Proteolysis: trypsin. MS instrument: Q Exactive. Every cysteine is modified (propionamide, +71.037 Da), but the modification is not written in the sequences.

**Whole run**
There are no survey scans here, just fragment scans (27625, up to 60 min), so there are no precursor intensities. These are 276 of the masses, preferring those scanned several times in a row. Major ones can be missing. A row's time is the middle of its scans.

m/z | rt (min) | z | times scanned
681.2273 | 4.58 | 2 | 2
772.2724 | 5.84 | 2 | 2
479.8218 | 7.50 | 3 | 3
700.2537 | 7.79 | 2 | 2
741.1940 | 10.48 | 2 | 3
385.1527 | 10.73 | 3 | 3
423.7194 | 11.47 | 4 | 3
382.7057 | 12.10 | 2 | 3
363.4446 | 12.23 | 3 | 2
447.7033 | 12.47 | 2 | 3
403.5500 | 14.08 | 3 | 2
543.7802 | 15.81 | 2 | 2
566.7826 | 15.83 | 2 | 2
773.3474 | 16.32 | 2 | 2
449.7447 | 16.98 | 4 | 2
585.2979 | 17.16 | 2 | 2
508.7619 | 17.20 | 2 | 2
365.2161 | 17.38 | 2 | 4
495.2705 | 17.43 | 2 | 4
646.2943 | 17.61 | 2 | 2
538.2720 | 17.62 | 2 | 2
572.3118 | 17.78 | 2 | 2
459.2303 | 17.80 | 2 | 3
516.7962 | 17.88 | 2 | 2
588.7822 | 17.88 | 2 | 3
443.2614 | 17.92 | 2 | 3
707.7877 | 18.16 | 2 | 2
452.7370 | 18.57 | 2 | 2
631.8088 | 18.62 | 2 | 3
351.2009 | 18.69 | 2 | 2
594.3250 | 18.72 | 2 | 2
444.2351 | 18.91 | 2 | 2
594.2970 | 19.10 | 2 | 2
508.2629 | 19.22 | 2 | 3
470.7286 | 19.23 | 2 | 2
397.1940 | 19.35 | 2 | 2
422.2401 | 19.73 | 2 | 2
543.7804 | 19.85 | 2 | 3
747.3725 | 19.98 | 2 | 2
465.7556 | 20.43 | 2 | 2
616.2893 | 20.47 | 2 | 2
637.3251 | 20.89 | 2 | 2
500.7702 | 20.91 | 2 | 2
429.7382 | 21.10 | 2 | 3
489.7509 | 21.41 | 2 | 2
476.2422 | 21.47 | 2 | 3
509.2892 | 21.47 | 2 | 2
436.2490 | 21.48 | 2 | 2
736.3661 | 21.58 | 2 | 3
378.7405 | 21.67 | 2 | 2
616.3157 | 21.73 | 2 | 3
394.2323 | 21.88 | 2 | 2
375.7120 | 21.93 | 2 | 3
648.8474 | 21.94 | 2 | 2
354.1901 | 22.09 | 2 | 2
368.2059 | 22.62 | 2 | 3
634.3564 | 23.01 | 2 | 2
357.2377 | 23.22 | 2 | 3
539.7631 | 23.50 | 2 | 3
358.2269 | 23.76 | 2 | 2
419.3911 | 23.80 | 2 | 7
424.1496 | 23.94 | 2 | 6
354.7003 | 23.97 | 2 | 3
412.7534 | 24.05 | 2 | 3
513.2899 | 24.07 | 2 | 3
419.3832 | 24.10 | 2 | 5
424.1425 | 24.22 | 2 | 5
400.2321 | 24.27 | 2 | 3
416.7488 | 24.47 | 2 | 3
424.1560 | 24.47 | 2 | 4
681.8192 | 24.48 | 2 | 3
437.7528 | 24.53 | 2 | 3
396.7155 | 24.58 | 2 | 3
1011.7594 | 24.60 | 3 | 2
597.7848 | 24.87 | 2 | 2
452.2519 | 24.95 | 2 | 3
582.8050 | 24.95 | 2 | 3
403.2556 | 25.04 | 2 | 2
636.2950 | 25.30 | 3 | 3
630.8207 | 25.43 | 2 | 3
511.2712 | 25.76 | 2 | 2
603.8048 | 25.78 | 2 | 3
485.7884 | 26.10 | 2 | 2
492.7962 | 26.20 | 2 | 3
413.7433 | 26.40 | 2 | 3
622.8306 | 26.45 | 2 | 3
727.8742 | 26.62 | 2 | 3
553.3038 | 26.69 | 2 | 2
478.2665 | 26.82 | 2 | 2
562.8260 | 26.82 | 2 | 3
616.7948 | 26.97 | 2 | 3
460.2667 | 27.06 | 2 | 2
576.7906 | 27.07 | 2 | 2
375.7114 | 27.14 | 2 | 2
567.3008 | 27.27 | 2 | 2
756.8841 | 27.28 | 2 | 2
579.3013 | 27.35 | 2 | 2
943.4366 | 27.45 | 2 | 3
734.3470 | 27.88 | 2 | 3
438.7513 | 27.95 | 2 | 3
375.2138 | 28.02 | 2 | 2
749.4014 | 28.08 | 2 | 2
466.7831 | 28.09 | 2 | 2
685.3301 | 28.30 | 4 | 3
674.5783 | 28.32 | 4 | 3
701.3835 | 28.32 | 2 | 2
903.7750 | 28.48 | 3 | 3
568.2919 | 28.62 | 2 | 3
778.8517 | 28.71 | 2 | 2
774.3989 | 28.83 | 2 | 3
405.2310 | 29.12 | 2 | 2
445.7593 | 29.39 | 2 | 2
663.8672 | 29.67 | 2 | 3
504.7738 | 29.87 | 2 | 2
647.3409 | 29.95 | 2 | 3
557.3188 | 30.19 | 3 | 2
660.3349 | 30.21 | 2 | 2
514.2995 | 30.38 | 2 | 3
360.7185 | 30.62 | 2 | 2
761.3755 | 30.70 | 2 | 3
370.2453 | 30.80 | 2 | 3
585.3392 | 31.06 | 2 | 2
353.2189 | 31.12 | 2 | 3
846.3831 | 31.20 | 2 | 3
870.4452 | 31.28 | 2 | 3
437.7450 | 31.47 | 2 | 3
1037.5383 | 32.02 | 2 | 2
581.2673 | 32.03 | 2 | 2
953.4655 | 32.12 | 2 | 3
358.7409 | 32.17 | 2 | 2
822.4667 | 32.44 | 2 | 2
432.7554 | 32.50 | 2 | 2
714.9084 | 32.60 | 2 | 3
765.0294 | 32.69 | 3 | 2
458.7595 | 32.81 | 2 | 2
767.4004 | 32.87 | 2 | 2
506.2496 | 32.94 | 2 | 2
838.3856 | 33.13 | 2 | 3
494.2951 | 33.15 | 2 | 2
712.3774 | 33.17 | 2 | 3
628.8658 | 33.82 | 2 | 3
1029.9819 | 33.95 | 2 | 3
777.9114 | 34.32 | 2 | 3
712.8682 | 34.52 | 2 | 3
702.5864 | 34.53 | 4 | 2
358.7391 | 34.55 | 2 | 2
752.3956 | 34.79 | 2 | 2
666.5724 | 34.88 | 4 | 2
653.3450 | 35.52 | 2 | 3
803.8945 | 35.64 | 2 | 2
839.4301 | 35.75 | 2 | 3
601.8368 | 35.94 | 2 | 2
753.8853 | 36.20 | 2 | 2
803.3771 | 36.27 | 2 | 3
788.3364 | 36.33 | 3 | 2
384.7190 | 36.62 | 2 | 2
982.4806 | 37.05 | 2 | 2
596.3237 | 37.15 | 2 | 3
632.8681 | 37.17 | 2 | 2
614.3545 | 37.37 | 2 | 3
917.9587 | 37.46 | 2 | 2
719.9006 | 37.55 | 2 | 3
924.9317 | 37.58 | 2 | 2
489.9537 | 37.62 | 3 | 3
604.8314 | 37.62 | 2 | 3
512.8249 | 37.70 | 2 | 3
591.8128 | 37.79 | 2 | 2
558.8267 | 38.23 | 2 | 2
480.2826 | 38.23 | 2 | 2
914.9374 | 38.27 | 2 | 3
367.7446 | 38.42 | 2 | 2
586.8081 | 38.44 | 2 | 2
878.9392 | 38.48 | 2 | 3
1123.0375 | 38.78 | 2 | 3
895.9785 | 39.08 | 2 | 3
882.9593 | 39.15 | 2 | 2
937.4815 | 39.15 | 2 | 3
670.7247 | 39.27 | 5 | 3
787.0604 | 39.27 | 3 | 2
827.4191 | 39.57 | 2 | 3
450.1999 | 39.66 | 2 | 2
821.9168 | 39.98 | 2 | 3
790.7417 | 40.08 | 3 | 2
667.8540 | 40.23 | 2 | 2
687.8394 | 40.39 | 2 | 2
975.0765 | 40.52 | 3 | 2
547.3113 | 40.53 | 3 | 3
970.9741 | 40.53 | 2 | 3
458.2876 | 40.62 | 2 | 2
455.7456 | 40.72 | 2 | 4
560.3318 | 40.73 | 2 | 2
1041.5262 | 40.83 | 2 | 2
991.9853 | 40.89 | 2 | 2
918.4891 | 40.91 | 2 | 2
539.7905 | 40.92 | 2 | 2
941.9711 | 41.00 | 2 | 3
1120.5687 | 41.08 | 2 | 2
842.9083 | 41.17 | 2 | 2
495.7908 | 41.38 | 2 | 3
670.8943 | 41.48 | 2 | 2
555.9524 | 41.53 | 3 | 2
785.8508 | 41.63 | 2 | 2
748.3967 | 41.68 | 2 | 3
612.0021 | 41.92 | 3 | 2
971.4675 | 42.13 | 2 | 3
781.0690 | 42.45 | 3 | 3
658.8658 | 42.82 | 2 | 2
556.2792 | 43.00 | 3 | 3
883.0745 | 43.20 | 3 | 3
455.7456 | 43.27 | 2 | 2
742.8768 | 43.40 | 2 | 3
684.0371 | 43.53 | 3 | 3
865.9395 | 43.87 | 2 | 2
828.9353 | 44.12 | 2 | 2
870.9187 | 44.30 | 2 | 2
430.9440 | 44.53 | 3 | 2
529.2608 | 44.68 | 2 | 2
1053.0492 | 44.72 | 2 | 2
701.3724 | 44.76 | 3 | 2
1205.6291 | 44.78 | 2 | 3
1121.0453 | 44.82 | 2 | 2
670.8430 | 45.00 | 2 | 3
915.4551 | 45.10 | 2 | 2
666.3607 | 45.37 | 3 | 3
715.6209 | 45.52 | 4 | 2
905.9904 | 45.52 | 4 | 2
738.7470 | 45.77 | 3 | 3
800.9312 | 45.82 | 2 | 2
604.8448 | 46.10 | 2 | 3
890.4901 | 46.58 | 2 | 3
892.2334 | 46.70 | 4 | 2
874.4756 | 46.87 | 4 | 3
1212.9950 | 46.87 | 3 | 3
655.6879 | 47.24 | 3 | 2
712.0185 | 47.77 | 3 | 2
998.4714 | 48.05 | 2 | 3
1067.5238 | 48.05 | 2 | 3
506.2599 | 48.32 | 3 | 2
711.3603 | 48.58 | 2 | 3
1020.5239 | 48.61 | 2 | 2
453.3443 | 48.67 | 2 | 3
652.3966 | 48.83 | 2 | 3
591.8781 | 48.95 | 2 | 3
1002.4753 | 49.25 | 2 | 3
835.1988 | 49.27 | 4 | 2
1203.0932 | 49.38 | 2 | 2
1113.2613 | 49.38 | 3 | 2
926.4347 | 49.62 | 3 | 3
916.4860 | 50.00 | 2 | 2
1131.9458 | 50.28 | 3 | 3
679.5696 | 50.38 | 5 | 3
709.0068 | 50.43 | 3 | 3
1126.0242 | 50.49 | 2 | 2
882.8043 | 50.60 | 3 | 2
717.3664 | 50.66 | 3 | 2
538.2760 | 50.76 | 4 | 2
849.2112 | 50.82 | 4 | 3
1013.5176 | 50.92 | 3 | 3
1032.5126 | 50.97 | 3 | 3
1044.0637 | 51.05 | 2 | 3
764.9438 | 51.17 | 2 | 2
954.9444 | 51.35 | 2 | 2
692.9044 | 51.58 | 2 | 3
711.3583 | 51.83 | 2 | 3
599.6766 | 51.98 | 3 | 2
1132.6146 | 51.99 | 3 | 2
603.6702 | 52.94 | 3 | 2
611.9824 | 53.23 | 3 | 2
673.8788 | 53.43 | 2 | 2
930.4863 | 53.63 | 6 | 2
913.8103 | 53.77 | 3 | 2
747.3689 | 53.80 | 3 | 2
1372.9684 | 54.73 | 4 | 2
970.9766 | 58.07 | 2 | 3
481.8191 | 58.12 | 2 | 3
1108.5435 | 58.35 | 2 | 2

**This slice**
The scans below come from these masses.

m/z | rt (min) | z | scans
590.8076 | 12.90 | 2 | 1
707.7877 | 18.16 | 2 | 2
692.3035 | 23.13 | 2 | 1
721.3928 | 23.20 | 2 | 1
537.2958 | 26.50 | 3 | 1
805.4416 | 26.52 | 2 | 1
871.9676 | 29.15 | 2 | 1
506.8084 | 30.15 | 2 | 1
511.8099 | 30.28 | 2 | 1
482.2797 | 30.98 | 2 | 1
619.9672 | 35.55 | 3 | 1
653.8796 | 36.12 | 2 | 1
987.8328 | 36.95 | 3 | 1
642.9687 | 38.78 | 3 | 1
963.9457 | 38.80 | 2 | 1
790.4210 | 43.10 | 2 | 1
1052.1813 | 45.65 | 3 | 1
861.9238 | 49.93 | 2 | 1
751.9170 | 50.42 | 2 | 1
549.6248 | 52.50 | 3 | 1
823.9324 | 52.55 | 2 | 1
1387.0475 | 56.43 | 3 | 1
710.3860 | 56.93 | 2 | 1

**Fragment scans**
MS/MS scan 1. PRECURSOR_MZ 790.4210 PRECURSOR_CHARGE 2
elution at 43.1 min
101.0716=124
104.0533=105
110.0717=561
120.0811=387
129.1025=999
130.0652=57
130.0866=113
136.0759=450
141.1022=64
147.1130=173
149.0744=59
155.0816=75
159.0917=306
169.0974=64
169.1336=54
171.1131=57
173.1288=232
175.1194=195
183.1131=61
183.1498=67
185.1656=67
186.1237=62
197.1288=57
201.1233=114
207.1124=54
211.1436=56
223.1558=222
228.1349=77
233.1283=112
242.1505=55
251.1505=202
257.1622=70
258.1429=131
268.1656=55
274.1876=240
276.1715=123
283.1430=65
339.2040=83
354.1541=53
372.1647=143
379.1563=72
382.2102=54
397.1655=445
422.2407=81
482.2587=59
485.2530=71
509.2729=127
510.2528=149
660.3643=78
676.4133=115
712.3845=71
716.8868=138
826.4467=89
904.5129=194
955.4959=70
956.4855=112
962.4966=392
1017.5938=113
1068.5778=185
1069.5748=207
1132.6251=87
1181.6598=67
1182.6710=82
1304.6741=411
Peptide call: FKGDDILDTISLSR 0.90
Explained peaks:
120.0811  imm F
175.1194  y1
276.1715  b2
716.8868  y13²⁺
904.5129  y8
1017.5938  y9
1132.6251  y10
1304.6741  y12

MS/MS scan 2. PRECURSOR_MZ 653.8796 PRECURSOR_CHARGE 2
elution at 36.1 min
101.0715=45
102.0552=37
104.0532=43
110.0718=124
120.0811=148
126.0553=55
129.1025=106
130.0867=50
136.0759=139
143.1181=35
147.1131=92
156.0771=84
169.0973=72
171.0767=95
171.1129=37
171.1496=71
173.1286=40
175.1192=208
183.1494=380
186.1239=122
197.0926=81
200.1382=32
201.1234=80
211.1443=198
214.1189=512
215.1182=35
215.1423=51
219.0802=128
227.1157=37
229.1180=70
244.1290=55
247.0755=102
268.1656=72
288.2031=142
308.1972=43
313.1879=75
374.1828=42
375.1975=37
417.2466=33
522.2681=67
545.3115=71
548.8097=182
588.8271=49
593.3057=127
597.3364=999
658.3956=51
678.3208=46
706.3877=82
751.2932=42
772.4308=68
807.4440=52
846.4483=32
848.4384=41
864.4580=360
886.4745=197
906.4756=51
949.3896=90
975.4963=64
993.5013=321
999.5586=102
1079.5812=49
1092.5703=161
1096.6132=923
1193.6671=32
Peptide call: LPPLNNIQELR 0.99
Explained peaks:
101.0715  imm Q
102.0552  imm E
175.1192  y1
183.1494  a2
211.1443  b2
288.2031  y2
308.1972  b3
417.2466  y3
548.8097  y9²⁺
588.8271  y10-NH3²⁺
597.3364  y10²⁺
658.3956  y5
772.4308  y6
886.4745  y7
999.5586  y8
1079.5812  y9-NH3
1096.6132  y9
1193.6671  y10
Apparently also in the isolation window: VNVEGTLAFAER (2+, m/z 653.35): b2 214.1189, b3 313.1879, y3 375.1975, y4 522.2681, y5 593.3057, y6 706.3877, y8 864.4580, y9 993.5013, y10 1092.5703

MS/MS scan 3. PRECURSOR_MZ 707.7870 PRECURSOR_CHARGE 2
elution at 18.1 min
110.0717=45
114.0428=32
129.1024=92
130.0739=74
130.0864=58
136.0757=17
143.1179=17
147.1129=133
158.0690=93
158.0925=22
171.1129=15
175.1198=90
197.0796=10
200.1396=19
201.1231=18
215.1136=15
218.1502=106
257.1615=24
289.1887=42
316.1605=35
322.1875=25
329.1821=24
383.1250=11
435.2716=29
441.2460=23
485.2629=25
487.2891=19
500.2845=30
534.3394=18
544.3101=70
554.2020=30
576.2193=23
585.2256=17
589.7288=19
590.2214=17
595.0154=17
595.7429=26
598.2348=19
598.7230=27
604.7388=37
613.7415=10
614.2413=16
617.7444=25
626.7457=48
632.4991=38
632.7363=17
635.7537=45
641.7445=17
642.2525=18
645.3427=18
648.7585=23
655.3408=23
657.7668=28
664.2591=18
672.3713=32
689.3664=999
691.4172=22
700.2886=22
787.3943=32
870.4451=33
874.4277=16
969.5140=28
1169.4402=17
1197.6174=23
Peptide call: unassigned

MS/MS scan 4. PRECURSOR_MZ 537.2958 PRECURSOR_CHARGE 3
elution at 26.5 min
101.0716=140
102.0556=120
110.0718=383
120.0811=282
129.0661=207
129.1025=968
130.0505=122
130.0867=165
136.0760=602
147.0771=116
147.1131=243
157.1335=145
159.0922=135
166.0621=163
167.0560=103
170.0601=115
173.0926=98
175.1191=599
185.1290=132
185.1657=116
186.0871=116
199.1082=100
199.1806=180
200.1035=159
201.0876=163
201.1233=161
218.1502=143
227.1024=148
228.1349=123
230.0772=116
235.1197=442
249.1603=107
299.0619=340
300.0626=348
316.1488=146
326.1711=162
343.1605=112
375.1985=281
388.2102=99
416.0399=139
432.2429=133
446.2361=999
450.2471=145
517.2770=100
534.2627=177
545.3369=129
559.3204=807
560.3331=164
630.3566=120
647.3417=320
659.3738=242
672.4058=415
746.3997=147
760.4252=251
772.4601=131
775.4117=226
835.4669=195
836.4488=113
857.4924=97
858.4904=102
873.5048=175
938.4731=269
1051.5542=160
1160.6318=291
Peptide call: SKPHPEVYLIAAER 0.99
Explained peaks:
102.0556  imm E
110.0718  imm H
136.0760  imm Y
157.1335  internal IA-CO
173.0926  internal AE-CO
175.1191  y1
185.1290  internal IA
199.1082  b2-NH3
201.0876  internal AE
227.1024  internal PE
235.1197  internal PH
326.1711  internal PEV
375.1985  y3
388.2102  b7²⁺
446.2361  y4
450.2471  b4
517.2770  b9-H2O²⁺
559.3204  y5
672.4058  y6
775.4117  b7
835.4669  y7
938.4731  b8
1051.5542  b9
1160.6318  y10

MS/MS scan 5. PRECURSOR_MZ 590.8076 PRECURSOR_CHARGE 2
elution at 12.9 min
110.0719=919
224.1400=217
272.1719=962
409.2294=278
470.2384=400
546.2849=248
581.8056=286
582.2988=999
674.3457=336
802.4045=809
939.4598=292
Peptide call: QLHQQHHPR 0.99
Explained peaks:
110.0719  imm H
224.1400  b2-H2O
272.1719  y2
409.2294  y3
470.2384  y7²⁺
546.2849  y4
581.8056  parent-H2O²⁺
582.2988  parent-NH3²⁺
674.3457  y5
802.4045  y6
939.4598  y7

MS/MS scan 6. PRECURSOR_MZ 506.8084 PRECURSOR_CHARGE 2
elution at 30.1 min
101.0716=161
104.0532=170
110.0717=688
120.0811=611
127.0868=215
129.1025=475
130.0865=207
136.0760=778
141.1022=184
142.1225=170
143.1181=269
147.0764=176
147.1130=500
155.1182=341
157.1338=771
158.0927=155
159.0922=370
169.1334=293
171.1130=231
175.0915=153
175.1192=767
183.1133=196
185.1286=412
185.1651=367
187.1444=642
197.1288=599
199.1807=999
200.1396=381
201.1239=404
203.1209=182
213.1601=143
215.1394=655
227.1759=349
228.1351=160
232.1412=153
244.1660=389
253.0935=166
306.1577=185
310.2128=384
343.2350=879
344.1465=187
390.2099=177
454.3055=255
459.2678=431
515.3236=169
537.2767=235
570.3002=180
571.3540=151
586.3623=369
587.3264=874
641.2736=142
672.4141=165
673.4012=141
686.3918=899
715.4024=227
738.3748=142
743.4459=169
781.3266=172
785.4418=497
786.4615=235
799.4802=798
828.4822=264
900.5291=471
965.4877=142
Peptide call: ILVDEVPVK with an M+1 precursor 0.70
Explained peaks:
129.1025  y1-H2O
130.0865  y1-NH3
147.1130  y1
199.1807  a2
227.1759  b2
343.2350  y3
785.4418  y7

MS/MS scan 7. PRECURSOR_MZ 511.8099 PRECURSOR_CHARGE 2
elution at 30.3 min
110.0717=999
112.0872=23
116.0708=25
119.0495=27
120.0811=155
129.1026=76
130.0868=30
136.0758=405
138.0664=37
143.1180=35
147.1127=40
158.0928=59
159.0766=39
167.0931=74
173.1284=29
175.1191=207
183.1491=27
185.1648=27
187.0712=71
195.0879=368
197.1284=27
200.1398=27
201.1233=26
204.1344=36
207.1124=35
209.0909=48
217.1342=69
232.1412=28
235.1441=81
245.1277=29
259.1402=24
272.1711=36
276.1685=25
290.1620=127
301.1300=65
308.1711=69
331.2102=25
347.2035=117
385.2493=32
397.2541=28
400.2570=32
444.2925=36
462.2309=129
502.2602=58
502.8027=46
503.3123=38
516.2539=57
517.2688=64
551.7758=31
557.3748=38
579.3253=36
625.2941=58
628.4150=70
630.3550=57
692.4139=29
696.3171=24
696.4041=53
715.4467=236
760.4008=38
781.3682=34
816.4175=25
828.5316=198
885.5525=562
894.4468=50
Peptide call: HGLSALLVGR 0.99
Explained peaks:
110.0717  imm H
112.0872  imm R-NH3
158.0928  y1-NH3
159.0766  internal SA
167.0931  a2
173.1284  internal LS-CO
175.1191  y1
195.0879  b2
201.1233  internal LS
232.1412  y2
308.1711  b3
331.2102  y3
444.2925  y4
502.8027  parent-H2O²⁺
557.3748  y5
579.3253  b6
628.4150  y6
692.4139  b7
715.4467  y7
828.5316  y8
885.5525  y9
Apparently also in the isolation window: YHTHIELHAPFAYDATR (4+, m/z 511.25): y2 276.1685, b2 301.1300, y3 347.2035, y4 462.2309, y5 625.2941, b6 781.3682, b7 894.4468

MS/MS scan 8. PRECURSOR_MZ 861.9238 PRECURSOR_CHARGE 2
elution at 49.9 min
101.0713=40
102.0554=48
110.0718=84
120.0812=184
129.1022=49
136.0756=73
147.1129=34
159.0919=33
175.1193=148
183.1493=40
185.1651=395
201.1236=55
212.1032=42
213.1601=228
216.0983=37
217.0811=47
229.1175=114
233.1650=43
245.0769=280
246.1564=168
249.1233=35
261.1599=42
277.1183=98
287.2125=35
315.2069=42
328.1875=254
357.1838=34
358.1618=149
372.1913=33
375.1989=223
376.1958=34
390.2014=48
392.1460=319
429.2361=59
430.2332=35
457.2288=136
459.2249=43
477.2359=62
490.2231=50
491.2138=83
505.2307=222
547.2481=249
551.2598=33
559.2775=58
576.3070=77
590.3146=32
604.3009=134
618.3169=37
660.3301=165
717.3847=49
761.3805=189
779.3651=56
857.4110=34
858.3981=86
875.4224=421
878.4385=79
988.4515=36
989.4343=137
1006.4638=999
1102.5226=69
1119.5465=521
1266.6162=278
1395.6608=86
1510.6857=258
Peptide call: VLDEFIMNTLGDEAR 0.99
Explained peaks:
102.0554  imm E
120.0812  imm F
175.1193  y1
185.1651  a2
201.1236  internal LD-CO
213.1601  b2
216.0983  internal NT
217.0811  internal DE-CO
229.1175  internal LD
233.1650  internal FI-CO
245.0769  internal DE
246.1564  y2
249.1233  internal EF-CO
261.1599  internal FI
277.1183  internal EF
328.1875  b3
358.1618  internal LDE
372.1913  y7-H2O²⁺
375.1989  y3
390.2014  internal EFI
392.1460  internal DEF
429.2361  a4
457.2288  b4
490.2231  y4
505.2307  internal LDEF
547.2481  y5
576.3070  a5
604.3009  b5
660.3301  y6
717.3847  b6
761.3805  y7
857.4110  y8-H2O
858.3981  y8-NH3
875.4224  y8
988.4515  y9-H2O
989.4343  y9-NH3
1006.4638  y9
1102.5226  y10-NH3
1119.5465  y10
1266.6162  y11
1395.6608  y12
1510.6857  y13

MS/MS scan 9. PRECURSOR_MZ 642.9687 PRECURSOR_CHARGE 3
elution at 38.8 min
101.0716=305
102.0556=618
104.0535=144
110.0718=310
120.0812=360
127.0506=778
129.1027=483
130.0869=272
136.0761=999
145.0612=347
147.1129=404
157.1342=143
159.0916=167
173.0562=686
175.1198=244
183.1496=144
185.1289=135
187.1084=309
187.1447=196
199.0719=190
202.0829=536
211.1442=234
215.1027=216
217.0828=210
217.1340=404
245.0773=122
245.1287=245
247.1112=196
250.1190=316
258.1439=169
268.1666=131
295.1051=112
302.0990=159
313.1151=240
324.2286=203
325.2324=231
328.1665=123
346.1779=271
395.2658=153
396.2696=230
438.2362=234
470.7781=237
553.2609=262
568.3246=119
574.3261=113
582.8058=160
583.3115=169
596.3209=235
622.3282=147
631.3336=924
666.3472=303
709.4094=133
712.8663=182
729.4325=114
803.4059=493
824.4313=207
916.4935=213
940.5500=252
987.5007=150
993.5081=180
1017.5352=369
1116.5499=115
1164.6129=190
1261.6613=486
Peptide call: GDESNYPFTLHIDYQK 0.99
Explained peaks:
101.0716  imm Q
102.0556  imm E
110.0718  imm H
120.0812  imm F
129.1027  y1-H2O
130.0869  y1-NH3
136.0761  imm Y
145.0612  a2
147.1129  y1
173.0562  b2
199.0719  internal ES-H2O
202.0829  internal SN
217.0828  internal ES
217.1340  internal PF-CO
245.0773  internal DE
245.1287  internal PF
258.1439  y2-NH3
302.0990  b3
328.1665  internal PFT-H2O
346.1779  internal PFT
438.2362  y3
553.2609  y4
582.8058  y9²⁺
583.3115  y9²⁺ 13C
596.3209  internal PFTLH
622.3282  y10-H2O²⁺
631.3336  y10²⁺
666.3472  y5
709.4094  internal PFTLHI
712.8663  y11²⁺
803.4059  y6
916.4935  y7
1017.5352  y8
1164.6129  y9
1261.6613  y10

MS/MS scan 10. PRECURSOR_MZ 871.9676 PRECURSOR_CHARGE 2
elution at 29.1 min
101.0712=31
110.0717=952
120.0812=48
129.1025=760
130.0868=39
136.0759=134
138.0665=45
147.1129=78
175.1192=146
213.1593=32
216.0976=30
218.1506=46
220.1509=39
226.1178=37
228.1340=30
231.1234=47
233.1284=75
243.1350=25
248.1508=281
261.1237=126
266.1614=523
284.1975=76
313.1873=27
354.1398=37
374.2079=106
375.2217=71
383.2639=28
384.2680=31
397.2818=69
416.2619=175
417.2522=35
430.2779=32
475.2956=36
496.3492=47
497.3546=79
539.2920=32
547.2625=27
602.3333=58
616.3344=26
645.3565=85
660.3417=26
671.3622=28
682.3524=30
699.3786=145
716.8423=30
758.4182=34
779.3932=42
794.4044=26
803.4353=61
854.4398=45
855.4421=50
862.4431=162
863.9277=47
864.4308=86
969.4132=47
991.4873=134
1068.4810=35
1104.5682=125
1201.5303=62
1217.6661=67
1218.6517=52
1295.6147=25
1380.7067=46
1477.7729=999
Peptide call: HKPYLIEYPADQIR 0.99
Explained peaks:
101.0712  imm Q
110.0717  imm H
136.0759  imm Y
175.1192  y1
233.1284  internal PY-CO
243.1350  internal IE
248.1508  b2-H2O
261.1237  internal PY
266.1614  b2
374.2079  internal PYL
416.2619  y3
616.3344  internal PYLIE
682.3524  y6-NH3
699.3786  y6
779.3932  internal PYLIEY
803.4353  y13²⁺
862.4431  y7
991.4873  y8
1104.5682  y9
1380.7067  y11
1477.7729  y12
Apparently also in the isolation window: QALHNLVASDSFDEAK (2+, m/z 872.93): y1 147.1129, y2 218.1506, b3 313.1873, y9 969.4132, y10 1068.4810, y12 1295.6147

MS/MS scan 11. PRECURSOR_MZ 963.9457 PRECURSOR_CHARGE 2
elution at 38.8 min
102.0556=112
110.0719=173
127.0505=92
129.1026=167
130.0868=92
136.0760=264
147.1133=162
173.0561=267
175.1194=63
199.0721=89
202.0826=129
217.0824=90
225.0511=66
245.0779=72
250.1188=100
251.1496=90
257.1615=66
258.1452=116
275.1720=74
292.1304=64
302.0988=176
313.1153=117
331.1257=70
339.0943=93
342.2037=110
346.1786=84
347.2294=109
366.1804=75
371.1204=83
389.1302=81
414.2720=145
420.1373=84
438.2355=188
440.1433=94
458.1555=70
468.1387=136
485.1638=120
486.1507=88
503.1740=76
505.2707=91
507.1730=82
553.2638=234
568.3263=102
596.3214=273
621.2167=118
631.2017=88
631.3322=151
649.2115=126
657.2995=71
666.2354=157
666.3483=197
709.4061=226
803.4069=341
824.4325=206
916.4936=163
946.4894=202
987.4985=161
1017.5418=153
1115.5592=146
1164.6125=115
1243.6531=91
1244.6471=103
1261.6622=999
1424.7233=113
The same neutral mass as scan 9, in a different charge state and at about the same time. Shared peaks include that scan's y4, y5, y6, y7, y8, y9, y10 and y10²⁺.
Peptide call: GDESNYPFTLHIDYQK 0.99
Explained peaks:
102.0556  imm E
110.0719  imm H
129.1026  y1-H2O
130.0868  y1-NH3
136.0760  imm Y
147.1133  y1
173.0561  b2
199.0721  internal ES-H2O
202.0826  internal SN
217.0824  internal ES
245.0779  internal DE
251.1496  internal LH
257.1615  y2-H2O
258.1452  y2-NH3
275.1720  y2
292.1304  internal YQ
302.0988  b3
313.1153  internal ESN-H2O
331.1257  internal ESN
346.1786  internal PFT
366.1804  internal HID
371.1204  b4-H2O
389.1302  b4
438.2355  y3
485.1638  b5-H2O
486.1507  b5-NH3
503.1740  b5
553.2638  y4
596.3214  internal PFTLH
631.3322  y10²⁺
649.2115  b6-NH3
666.2354  b6
666.3483  y5
709.4061  internal PFTLHI
803.4069  y6
916.4936  y7
1017.5418  y8
1164.6125  y9
1243.6531  y10-H2O
1244.6471  y10-H2O 13C
1261.6622  y10
1424.7233  y11

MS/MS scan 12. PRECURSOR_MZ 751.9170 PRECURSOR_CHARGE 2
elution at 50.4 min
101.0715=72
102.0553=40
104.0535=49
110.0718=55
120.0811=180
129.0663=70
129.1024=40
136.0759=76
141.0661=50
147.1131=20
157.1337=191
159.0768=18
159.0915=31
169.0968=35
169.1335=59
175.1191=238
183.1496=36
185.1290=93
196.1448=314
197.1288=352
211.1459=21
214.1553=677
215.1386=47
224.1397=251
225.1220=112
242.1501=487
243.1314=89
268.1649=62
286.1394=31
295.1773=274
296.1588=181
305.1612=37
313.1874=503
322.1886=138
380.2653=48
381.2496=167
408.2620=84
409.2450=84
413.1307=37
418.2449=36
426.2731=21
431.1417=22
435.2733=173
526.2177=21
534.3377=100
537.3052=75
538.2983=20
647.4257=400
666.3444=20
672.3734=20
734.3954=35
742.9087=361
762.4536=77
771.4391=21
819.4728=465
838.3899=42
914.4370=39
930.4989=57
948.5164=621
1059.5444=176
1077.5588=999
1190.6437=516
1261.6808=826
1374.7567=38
Peptide call: QLAIEEGDLVLFR 0.99
Explained peaks:
101.0715  a1
102.0553  imm E
120.0811  imm F
157.1337  internal LA-CO
175.1191  y1
185.1290  internal LA
214.1553  a2
224.1397  b2-H2O
225.1220  b2-NH3
242.1501  b2
286.1394  internal GDL
295.1773  b3-H2O
296.1588  b3-NH3
305.1612  y2-NH3
313.1874  b3
322.1886  y2
408.2620  b4-H2O
409.2450  b4-NH3
418.2449  y3-NH3
426.2731  b4
431.1417  internal EEGD
435.2733  y3
534.3377  y4
537.3052  b5-H2O
647.4257  y5
666.3444  b6-H2O
742.9087  parent-H2O²⁺
762.4536  y6
819.4728  y7
838.3899  b8-H2O
930.4989  y8-H2O
948.5164  y8
1059.5444  y9-H2O
1077.5588  y9
1190.6437  y10
1261.6808  y11
1374.7567  y12

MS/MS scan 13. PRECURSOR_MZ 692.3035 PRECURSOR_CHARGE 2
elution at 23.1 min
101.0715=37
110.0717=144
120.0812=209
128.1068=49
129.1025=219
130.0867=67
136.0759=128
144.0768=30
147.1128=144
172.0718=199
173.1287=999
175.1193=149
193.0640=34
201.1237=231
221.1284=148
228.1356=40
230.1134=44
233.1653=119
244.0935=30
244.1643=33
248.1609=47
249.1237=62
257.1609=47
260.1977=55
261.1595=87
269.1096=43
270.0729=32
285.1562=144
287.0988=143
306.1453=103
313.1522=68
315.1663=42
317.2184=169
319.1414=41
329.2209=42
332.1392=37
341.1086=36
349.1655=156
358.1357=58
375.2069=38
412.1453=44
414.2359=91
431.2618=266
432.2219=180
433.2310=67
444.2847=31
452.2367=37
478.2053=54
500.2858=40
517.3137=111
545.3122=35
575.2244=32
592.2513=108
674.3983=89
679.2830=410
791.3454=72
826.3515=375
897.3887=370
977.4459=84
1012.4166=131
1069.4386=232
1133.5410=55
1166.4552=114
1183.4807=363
Peptide call: SINGDAFSNECR 0.99
Explained peaks:
120.0812  imm F
144.0768  internal NG-CO
172.0718  internal NG
173.1287  a2
175.1193  y1
201.1237  b2
228.1356  internal IN
244.0935  internal NE
285.1562  internal ING
287.0988  internal NGD
306.1453  internal AFS
315.1663  b3
332.1392  y2-NH3
349.1655  y2
358.1357  internal NGDA
478.2053  y3
575.2244  y4-NH3
592.2513  y4
679.2830  y5
826.3515  y6
897.3887  y7
1012.4166  y8
1069.4386  y9
1166.4552  y10-NH3
1183.4807  y10

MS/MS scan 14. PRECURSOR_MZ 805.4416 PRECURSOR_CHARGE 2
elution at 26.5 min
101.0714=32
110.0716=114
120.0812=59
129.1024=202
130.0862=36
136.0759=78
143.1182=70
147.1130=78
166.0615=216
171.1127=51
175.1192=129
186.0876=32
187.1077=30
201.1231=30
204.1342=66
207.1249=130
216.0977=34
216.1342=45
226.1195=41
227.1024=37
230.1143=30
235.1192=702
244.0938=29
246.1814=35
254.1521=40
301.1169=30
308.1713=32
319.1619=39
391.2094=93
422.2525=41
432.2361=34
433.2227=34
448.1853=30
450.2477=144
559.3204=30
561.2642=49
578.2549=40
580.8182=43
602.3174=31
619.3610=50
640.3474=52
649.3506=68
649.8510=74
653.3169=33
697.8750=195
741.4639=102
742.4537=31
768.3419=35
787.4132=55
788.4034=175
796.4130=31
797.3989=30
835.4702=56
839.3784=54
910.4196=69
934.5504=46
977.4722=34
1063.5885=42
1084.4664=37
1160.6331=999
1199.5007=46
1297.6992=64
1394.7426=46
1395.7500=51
Same neutral mass as scan 4, at another charge and at about the same time. Recurring here: scan 4's b4, y1, y5, y7 and y10.
Peptide call: SKPHPEVYLIAAER 0.99
Explained peaks:
110.0716  imm H
136.0759  imm Y
175.1192  y1
207.1249  internal PH-CO
216.1342  b2
227.1024  internal PE
235.1192  internal PH
422.2525  a4
432.2361  b4-H2O
433.2227  b4-NH3
450.2477  b4
559.3204  y5
580.8182  y10²⁺
602.3174  internal PEVYL
640.3474  y11-H2O²⁺
649.3506  y11²⁺
649.8510  y11²⁺ 13C
697.8750  y12²⁺
835.4702  y7
1063.5885  y9
1160.6331  y10
1297.6992  y11
1394.7426  y12
1395.7500  y12 13C

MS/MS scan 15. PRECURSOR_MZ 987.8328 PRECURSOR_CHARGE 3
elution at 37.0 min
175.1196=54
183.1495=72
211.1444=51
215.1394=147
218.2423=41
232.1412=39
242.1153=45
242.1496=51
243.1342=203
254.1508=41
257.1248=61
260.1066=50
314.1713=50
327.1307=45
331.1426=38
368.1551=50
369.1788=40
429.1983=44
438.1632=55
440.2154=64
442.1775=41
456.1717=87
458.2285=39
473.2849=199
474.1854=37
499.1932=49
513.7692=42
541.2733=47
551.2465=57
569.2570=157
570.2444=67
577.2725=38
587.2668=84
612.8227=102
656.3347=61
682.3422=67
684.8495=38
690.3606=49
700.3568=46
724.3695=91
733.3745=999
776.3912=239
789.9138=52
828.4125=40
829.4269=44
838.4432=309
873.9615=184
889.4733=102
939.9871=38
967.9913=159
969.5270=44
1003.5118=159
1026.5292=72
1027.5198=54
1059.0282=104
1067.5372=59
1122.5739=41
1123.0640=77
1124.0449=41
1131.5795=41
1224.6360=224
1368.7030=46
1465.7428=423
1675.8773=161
Peptide call: IEADGTLQQAGMAPLPGSPTHISTDLQGR 0.99
Explained peaks:
175.1196  y1
183.1495  internal PL-CO
211.1444  internal PL
215.1394  a2
232.1412  y2
242.1153  internal PGS
242.1496  internal LQ
243.1342  b2
257.1248  internal QQ
260.1066  internal AGM
314.1713  b3
331.1426  internal AGMA
429.1983  b4
440.2154  internal PGSPT
458.2285  internal TDLQ
473.2849  y4
513.7692  y9²⁺
569.2570  b6-H2O
577.2725  internal PGSPTH
587.2668  b6
612.8227  y11²⁺
656.3347  y12²⁺
682.3422  b7-H2O
684.8495  y13²⁺
700.3568  b7
724.3695  y14-H2O²⁺
733.3745  y14²⁺
776.3912  y7
789.9138  y15²⁺
828.4125  b8
838.4432  y16²⁺
873.9615  y17²⁺
889.4733  y8
967.9913  y19²⁺
1003.5118  y20²⁺
1026.5292  y9
1027.5198  b10
1059.0282  y21-NH3²⁺
1067.5372  y21²⁺
1122.5739  y22-H2O²⁺
1123.0640  y22-NH3²⁺
1131.5795  y22²⁺
1224.6360  y11
1368.7030  y13
1465.7428  y14
1675.8773  y16

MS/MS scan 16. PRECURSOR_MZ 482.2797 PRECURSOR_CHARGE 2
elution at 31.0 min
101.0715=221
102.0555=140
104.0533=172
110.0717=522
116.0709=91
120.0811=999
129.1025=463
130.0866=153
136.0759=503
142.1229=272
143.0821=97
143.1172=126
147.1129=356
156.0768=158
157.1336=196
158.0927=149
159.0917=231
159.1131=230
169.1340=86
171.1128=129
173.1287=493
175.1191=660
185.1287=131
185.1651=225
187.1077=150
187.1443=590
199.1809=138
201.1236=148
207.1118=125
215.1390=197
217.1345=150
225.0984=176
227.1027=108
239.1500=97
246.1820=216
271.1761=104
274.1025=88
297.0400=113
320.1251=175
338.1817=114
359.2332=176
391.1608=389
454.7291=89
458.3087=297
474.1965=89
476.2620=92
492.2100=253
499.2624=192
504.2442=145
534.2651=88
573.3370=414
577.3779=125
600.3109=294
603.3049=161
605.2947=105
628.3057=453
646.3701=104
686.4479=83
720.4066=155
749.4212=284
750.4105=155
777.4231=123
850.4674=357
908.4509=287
Peptide call: ITGDFAIVK 0.99
Explained peaks:
120.0811  imm F
129.1025  y1-H2O
130.0866  y1-NH3
147.1129  y1
187.1443  a2
215.1390  b2
246.1820  y2
274.1025  internal TGD
320.1251  internal GDF
391.1608  internal GDFA
534.2651  b5
577.3779  y5
605.2947  b6
749.4212  y7
850.4674  y8

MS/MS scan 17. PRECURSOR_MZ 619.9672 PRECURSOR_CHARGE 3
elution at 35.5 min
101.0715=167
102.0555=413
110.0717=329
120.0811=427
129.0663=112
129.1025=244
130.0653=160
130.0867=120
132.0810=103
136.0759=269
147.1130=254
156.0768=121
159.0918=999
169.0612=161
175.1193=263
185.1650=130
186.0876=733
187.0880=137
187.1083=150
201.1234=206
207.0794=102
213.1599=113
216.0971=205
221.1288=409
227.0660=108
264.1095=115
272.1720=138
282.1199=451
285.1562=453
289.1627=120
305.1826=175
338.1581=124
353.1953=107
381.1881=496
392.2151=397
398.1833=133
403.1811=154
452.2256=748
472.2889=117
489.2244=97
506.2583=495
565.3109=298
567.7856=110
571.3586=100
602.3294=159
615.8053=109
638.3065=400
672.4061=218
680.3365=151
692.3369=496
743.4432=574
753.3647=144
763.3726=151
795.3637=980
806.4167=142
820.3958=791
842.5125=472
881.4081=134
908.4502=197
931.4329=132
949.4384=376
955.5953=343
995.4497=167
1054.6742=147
Peptide call: no reliable match

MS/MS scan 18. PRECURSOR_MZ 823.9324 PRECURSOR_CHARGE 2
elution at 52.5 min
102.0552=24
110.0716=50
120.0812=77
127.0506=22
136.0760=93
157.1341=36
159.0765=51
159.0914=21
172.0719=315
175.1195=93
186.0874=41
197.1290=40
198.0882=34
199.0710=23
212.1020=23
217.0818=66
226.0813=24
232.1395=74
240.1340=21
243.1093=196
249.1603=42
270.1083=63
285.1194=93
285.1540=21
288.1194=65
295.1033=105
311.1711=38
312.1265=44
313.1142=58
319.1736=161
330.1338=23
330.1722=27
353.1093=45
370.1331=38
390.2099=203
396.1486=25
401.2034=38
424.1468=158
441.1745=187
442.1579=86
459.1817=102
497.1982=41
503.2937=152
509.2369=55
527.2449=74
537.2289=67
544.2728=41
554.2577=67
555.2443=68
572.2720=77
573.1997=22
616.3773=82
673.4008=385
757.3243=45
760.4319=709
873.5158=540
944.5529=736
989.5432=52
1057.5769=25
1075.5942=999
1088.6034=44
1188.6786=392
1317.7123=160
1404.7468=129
Peptide call: GNASEIMALSGLLASGR 0.99
Explained peaks:
102.0552  imm E
159.0765  internal AS
172.0719  b2
175.1195  y1
186.0874  internal NA
199.0710  internal SE-H2O
217.0818  internal SE
226.0813  b3-NH3
232.1395  y2
243.1093  b3
270.1083  internal ASE-H2O
288.1194  internal ASE
312.1265  b4-H2O
313.1142  b4-NH3
319.1736  y3
390.2099  y4
401.2034  internal ASEI
441.1745  b5-H2O
442.1579  b5-NH3
459.1817  b5
503.2937  y5
544.2728  a6
554.2577  b6-H2O
555.2443  b6-NH3
572.2720  b6
616.3773  y6
673.4008  y7
757.3243  b8-NH3
760.4319  y8
873.5158  y9
944.5529  y10
1057.5769  y11-H2O
1075.5942  y11
1188.6786  y12
1317.7123  y13
1404.7468  y14

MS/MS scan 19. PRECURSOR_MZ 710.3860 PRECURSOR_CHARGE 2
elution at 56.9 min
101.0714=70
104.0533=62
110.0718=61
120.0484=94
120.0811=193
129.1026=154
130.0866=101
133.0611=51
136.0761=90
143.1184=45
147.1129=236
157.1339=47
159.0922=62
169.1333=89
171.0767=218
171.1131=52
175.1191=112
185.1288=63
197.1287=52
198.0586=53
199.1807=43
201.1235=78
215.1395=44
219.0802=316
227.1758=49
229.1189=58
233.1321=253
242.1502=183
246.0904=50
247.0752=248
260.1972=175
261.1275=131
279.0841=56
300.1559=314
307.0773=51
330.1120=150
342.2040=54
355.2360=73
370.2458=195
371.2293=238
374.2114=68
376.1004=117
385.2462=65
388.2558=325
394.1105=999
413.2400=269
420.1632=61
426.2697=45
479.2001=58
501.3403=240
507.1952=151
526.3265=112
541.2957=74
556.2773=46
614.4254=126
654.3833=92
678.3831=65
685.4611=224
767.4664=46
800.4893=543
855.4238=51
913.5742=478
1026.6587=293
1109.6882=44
Peptide call: DMM[+15.9949]LLDALIQLK 0.99
Explained peaks:
101.0714  imm Q
104.0533  imm M
129.1026  y1-H2O
130.0866  y1-NH3
147.1129  y1
157.1339  internal AL-CO
185.1288  internal AL
199.1807  internal LL-CO
201.1235  internal LD-CO
219.0802  a2
227.1758  internal LL
229.1189  internal LD
233.1321  internal M[+15.9949]L-CO
242.1502  internal IQ
247.0752  b2
260.1972  y2
261.1275  internal M[+15.9949]L
279.0841  internal MM[+15.9949]
300.1559  internal LDA
330.1120  b3-CH4SO
342.2040  internal LLD
355.2360  internal LIQ
370.2458  y3-H2O
371.2293  y3-NH3
374.2114  internal M[+15.9949]LL
376.1004  b3-H2O
388.2558  y3
394.1105  b3
413.2400  internal LLDA
426.2697  internal ALIQ
479.2001  a4
501.3403  y4
507.1952  b4
556.2773  b5-CH4SO
614.4254  y5
678.3831  parent-CH4SO²⁺
685.4611  y6
800.4893  y7
855.4238  b8-CH4SO
913.5742  y8
1026.6587  y9
1109.6882  y10-CH4SO

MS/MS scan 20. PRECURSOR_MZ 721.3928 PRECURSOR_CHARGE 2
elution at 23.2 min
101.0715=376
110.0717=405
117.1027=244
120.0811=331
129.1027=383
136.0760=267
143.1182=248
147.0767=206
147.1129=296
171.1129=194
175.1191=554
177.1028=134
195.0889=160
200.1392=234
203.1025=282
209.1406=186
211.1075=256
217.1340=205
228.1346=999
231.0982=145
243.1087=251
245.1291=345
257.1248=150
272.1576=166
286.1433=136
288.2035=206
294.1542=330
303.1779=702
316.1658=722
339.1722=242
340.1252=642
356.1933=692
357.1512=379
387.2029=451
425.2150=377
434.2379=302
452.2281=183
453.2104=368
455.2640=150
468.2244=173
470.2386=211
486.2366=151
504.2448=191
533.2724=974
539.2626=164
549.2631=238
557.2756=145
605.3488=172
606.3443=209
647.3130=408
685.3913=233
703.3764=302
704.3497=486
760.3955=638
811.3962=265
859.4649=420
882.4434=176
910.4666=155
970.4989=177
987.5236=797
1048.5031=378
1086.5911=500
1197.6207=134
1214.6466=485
Peptide call: VQQVQVLTQDQR 0.99
Explained peaks:
101.0715  imm Q
175.1191  y1
200.1392  a2
211.1075  b2-NH3
228.1346  b2
303.1779  y2
356.1933  b3
455.2640  b4
647.3130  y5
760.3955  y6
859.4649  y7
970.4989  y8-NH3
987.5236  y8
1086.5911  y9
1197.6207  y10-NH3
1214.6466  y10

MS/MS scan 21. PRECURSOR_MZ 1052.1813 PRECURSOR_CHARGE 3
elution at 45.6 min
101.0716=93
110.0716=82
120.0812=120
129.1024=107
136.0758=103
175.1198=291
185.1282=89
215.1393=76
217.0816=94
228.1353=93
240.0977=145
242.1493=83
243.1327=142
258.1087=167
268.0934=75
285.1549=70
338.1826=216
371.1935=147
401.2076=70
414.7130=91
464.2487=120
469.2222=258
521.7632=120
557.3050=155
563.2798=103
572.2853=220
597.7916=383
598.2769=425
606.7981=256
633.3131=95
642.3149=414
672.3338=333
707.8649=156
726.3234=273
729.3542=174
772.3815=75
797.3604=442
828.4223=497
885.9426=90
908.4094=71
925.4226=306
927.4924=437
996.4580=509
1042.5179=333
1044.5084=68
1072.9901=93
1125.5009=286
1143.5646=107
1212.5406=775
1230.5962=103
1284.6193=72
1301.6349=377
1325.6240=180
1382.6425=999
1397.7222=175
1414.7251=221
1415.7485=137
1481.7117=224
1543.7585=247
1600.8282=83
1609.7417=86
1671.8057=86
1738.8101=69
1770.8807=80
Peptide call: RAETVDGVVDTSALEQVGLSEAQAQEMYR with an M+2 precursor 0.99
Explained peaks:
101.0716  imm Q
136.0758  imm Y
175.1198  y1
185.1282  internal AL
215.1393  internal LE-CO
217.0816  internal DT
228.1353  internal QV
240.0977  internal EQ-H2O
243.1327  internal LE
258.1087  internal EQ
285.1549  internal QVG
338.1826  y2
371.1935  internal LEQ
414.7130  b8²⁺
464.2487  b9²⁺
469.2222  y3
521.7632  b10²⁺
557.3050  b5
563.2798  b11-H2O²⁺
572.2853  b11²⁺
606.7981  b12-H2O²⁺
642.3149  b13-H2O²⁺
672.3338  b6
707.8649  b14²⁺
726.3234  y5
729.3542  b7
772.3815  b15²⁺
797.3604  y6
828.4223  b8
885.9426  b17²⁺
925.4226  y7
927.4924  b9
996.4580  y8
1042.5179  b10
1125.5009  y9
1143.5646  b11
1212.5406  y10
1230.5962  b12
1284.6193  b13-NH3
1301.6349  b13
1325.6240  y11
1382.6425  y12
1414.7251  b14
1481.7117  y13
1543.7585  b15
1671.8057  b16
1738.8101  y15
1770.8807  b17

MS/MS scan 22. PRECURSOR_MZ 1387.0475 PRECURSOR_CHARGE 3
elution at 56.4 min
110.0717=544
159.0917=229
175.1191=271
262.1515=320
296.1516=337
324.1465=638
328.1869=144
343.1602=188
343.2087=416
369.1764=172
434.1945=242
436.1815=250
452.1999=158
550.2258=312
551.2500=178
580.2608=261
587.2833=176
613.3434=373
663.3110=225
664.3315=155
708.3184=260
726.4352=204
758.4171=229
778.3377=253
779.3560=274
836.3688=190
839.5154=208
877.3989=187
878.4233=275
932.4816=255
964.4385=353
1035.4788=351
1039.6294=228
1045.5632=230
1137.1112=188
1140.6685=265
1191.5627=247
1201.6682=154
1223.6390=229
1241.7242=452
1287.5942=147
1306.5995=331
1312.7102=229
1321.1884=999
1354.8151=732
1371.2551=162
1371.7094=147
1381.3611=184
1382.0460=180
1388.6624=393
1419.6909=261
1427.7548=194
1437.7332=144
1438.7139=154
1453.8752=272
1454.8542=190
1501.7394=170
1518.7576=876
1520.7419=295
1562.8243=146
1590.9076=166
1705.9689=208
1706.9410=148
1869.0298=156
Peptide call: HWQQQQQAGVDLVPVGDFAWYDHVLTTSLLLGNVPAR 0.99
Explained peaks:
110.0717  imm H
159.0917  imm W
175.1191  y1
296.1516  a2
324.1465  b2
328.1869  internal VDL
343.1602  internal AGVD
343.2087  y3
369.1764  internal PVGD
434.1945  b3-H2O
452.1999  b3
580.2608  b4
587.2833  b10-H2O²⁺
613.3434  y6
708.3184  b5
726.4352  y7
836.3688  b6
839.5154  y8
964.4385  b7
1035.4788  b8
1039.6294  y10
1137.1112  y20²⁺
1140.6685  y11
1191.5627  b10
1241.7242  y12
1306.5995  b11
1321.1884  y24²⁺
1354.8151  y13
1381.3611  parent-NH3³⁺
1419.6909  b12
1453.8752  y14
1501.7394  b13-NH3
1518.7576  b13
1562.8243  y29²⁺
1590.9076  y15
1705.9689  y16
1869.0298  y17

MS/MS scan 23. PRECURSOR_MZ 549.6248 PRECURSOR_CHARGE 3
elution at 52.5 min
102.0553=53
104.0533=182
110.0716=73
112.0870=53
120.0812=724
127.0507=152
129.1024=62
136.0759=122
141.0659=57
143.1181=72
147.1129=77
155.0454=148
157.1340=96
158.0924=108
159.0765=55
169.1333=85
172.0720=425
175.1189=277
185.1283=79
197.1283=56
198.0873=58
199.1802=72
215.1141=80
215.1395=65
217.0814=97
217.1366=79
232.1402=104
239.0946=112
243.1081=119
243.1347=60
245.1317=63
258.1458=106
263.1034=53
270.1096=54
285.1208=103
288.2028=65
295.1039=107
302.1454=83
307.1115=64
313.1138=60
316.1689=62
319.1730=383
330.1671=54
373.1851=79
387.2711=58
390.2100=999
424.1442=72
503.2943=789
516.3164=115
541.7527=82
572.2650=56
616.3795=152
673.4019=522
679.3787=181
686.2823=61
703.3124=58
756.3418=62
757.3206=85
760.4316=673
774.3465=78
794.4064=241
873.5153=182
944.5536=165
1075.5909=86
Same neutral mass as scan 18, at another charge and at about the same time. The peaks in common include scan 18's y4, y5, y6, y7, y8, y9, y10 and y11.
Peptide call: GNASEIMALSGLLASGR 0.99
Explained peaks:
102.0553  imm E
104.0533  imm M
112.0870  imm R-NH3
141.0659  internal AS-H2O
155.0454  b2-NH3
157.1340  internal AL-CO
158.0924  y1-NH3
159.0765  internal AS
172.0720  b2
175.1189  y1
185.1283  internal AL
215.1141  a3
215.1395  internal EI-CO
217.0814  internal SE
217.1366  internal IM-CO
232.1402  y2
243.1081  b3
243.1347  internal EI
245.1317  internal IM
258.1458  internal LSG
302.1454  y3-NH3
313.1138  b4-NH3
316.1689  internal IMA
319.1730  y3
330.1671  internal SEI
373.1851  y4-NH3
390.2100  y4
503.2943  y5
572.2650  b6
616.3795  y6
673.4019  y7
686.2823  b7-NH3
703.3124  b7
756.3418  b8-H2O
757.3206  b8-NH3
760.4316  y8
774.3465  b8
873.5153  y9
944.5536  y10
1075.5909  y11

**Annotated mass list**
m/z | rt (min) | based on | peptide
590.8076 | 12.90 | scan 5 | QLHQQHHPR
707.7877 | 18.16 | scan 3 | not assigned
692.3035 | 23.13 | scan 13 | SINGDAFSNECR
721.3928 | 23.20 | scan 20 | VQQVQVLTQDQR
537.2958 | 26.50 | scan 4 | SKPHPEVYLIAAER
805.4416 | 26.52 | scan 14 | SKPHPEVYLIAAER
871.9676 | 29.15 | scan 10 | HKPYLIEYPADQIR
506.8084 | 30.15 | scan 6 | ILVDEVPVK with an M+1 precursor (uncertain)
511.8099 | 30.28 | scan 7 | HGLSALLVGR
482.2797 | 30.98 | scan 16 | ITGDFAIVK
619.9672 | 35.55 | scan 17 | not assigned
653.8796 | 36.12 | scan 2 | LPPLNNIQELR
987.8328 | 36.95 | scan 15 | IEADGTLQQAGMAPLPGSPTHISTDLQGR
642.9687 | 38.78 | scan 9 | GDESNYPFTLHIDYQK
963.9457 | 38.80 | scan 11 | GDESNYPFTLHIDYQK
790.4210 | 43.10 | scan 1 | FKGDDILDTISLSR
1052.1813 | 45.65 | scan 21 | RAETVDGVVDTSALEQVGLSEAQAQEMYR with an M+2 precursor
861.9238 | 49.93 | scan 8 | VLDEFIMNTLGDEAR
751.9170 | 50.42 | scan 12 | QLAIEEGDLVLFR
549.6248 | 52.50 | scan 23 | GNASEIMALSGLLASGR
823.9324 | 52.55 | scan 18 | GNASEIMALSGLLASGR
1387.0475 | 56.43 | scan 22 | HWQQQQQAGVDLVPVGDFAWYDHVLTTSLLLGNVPAR
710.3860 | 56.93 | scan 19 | DMM[+15.9949]LLDALIQLK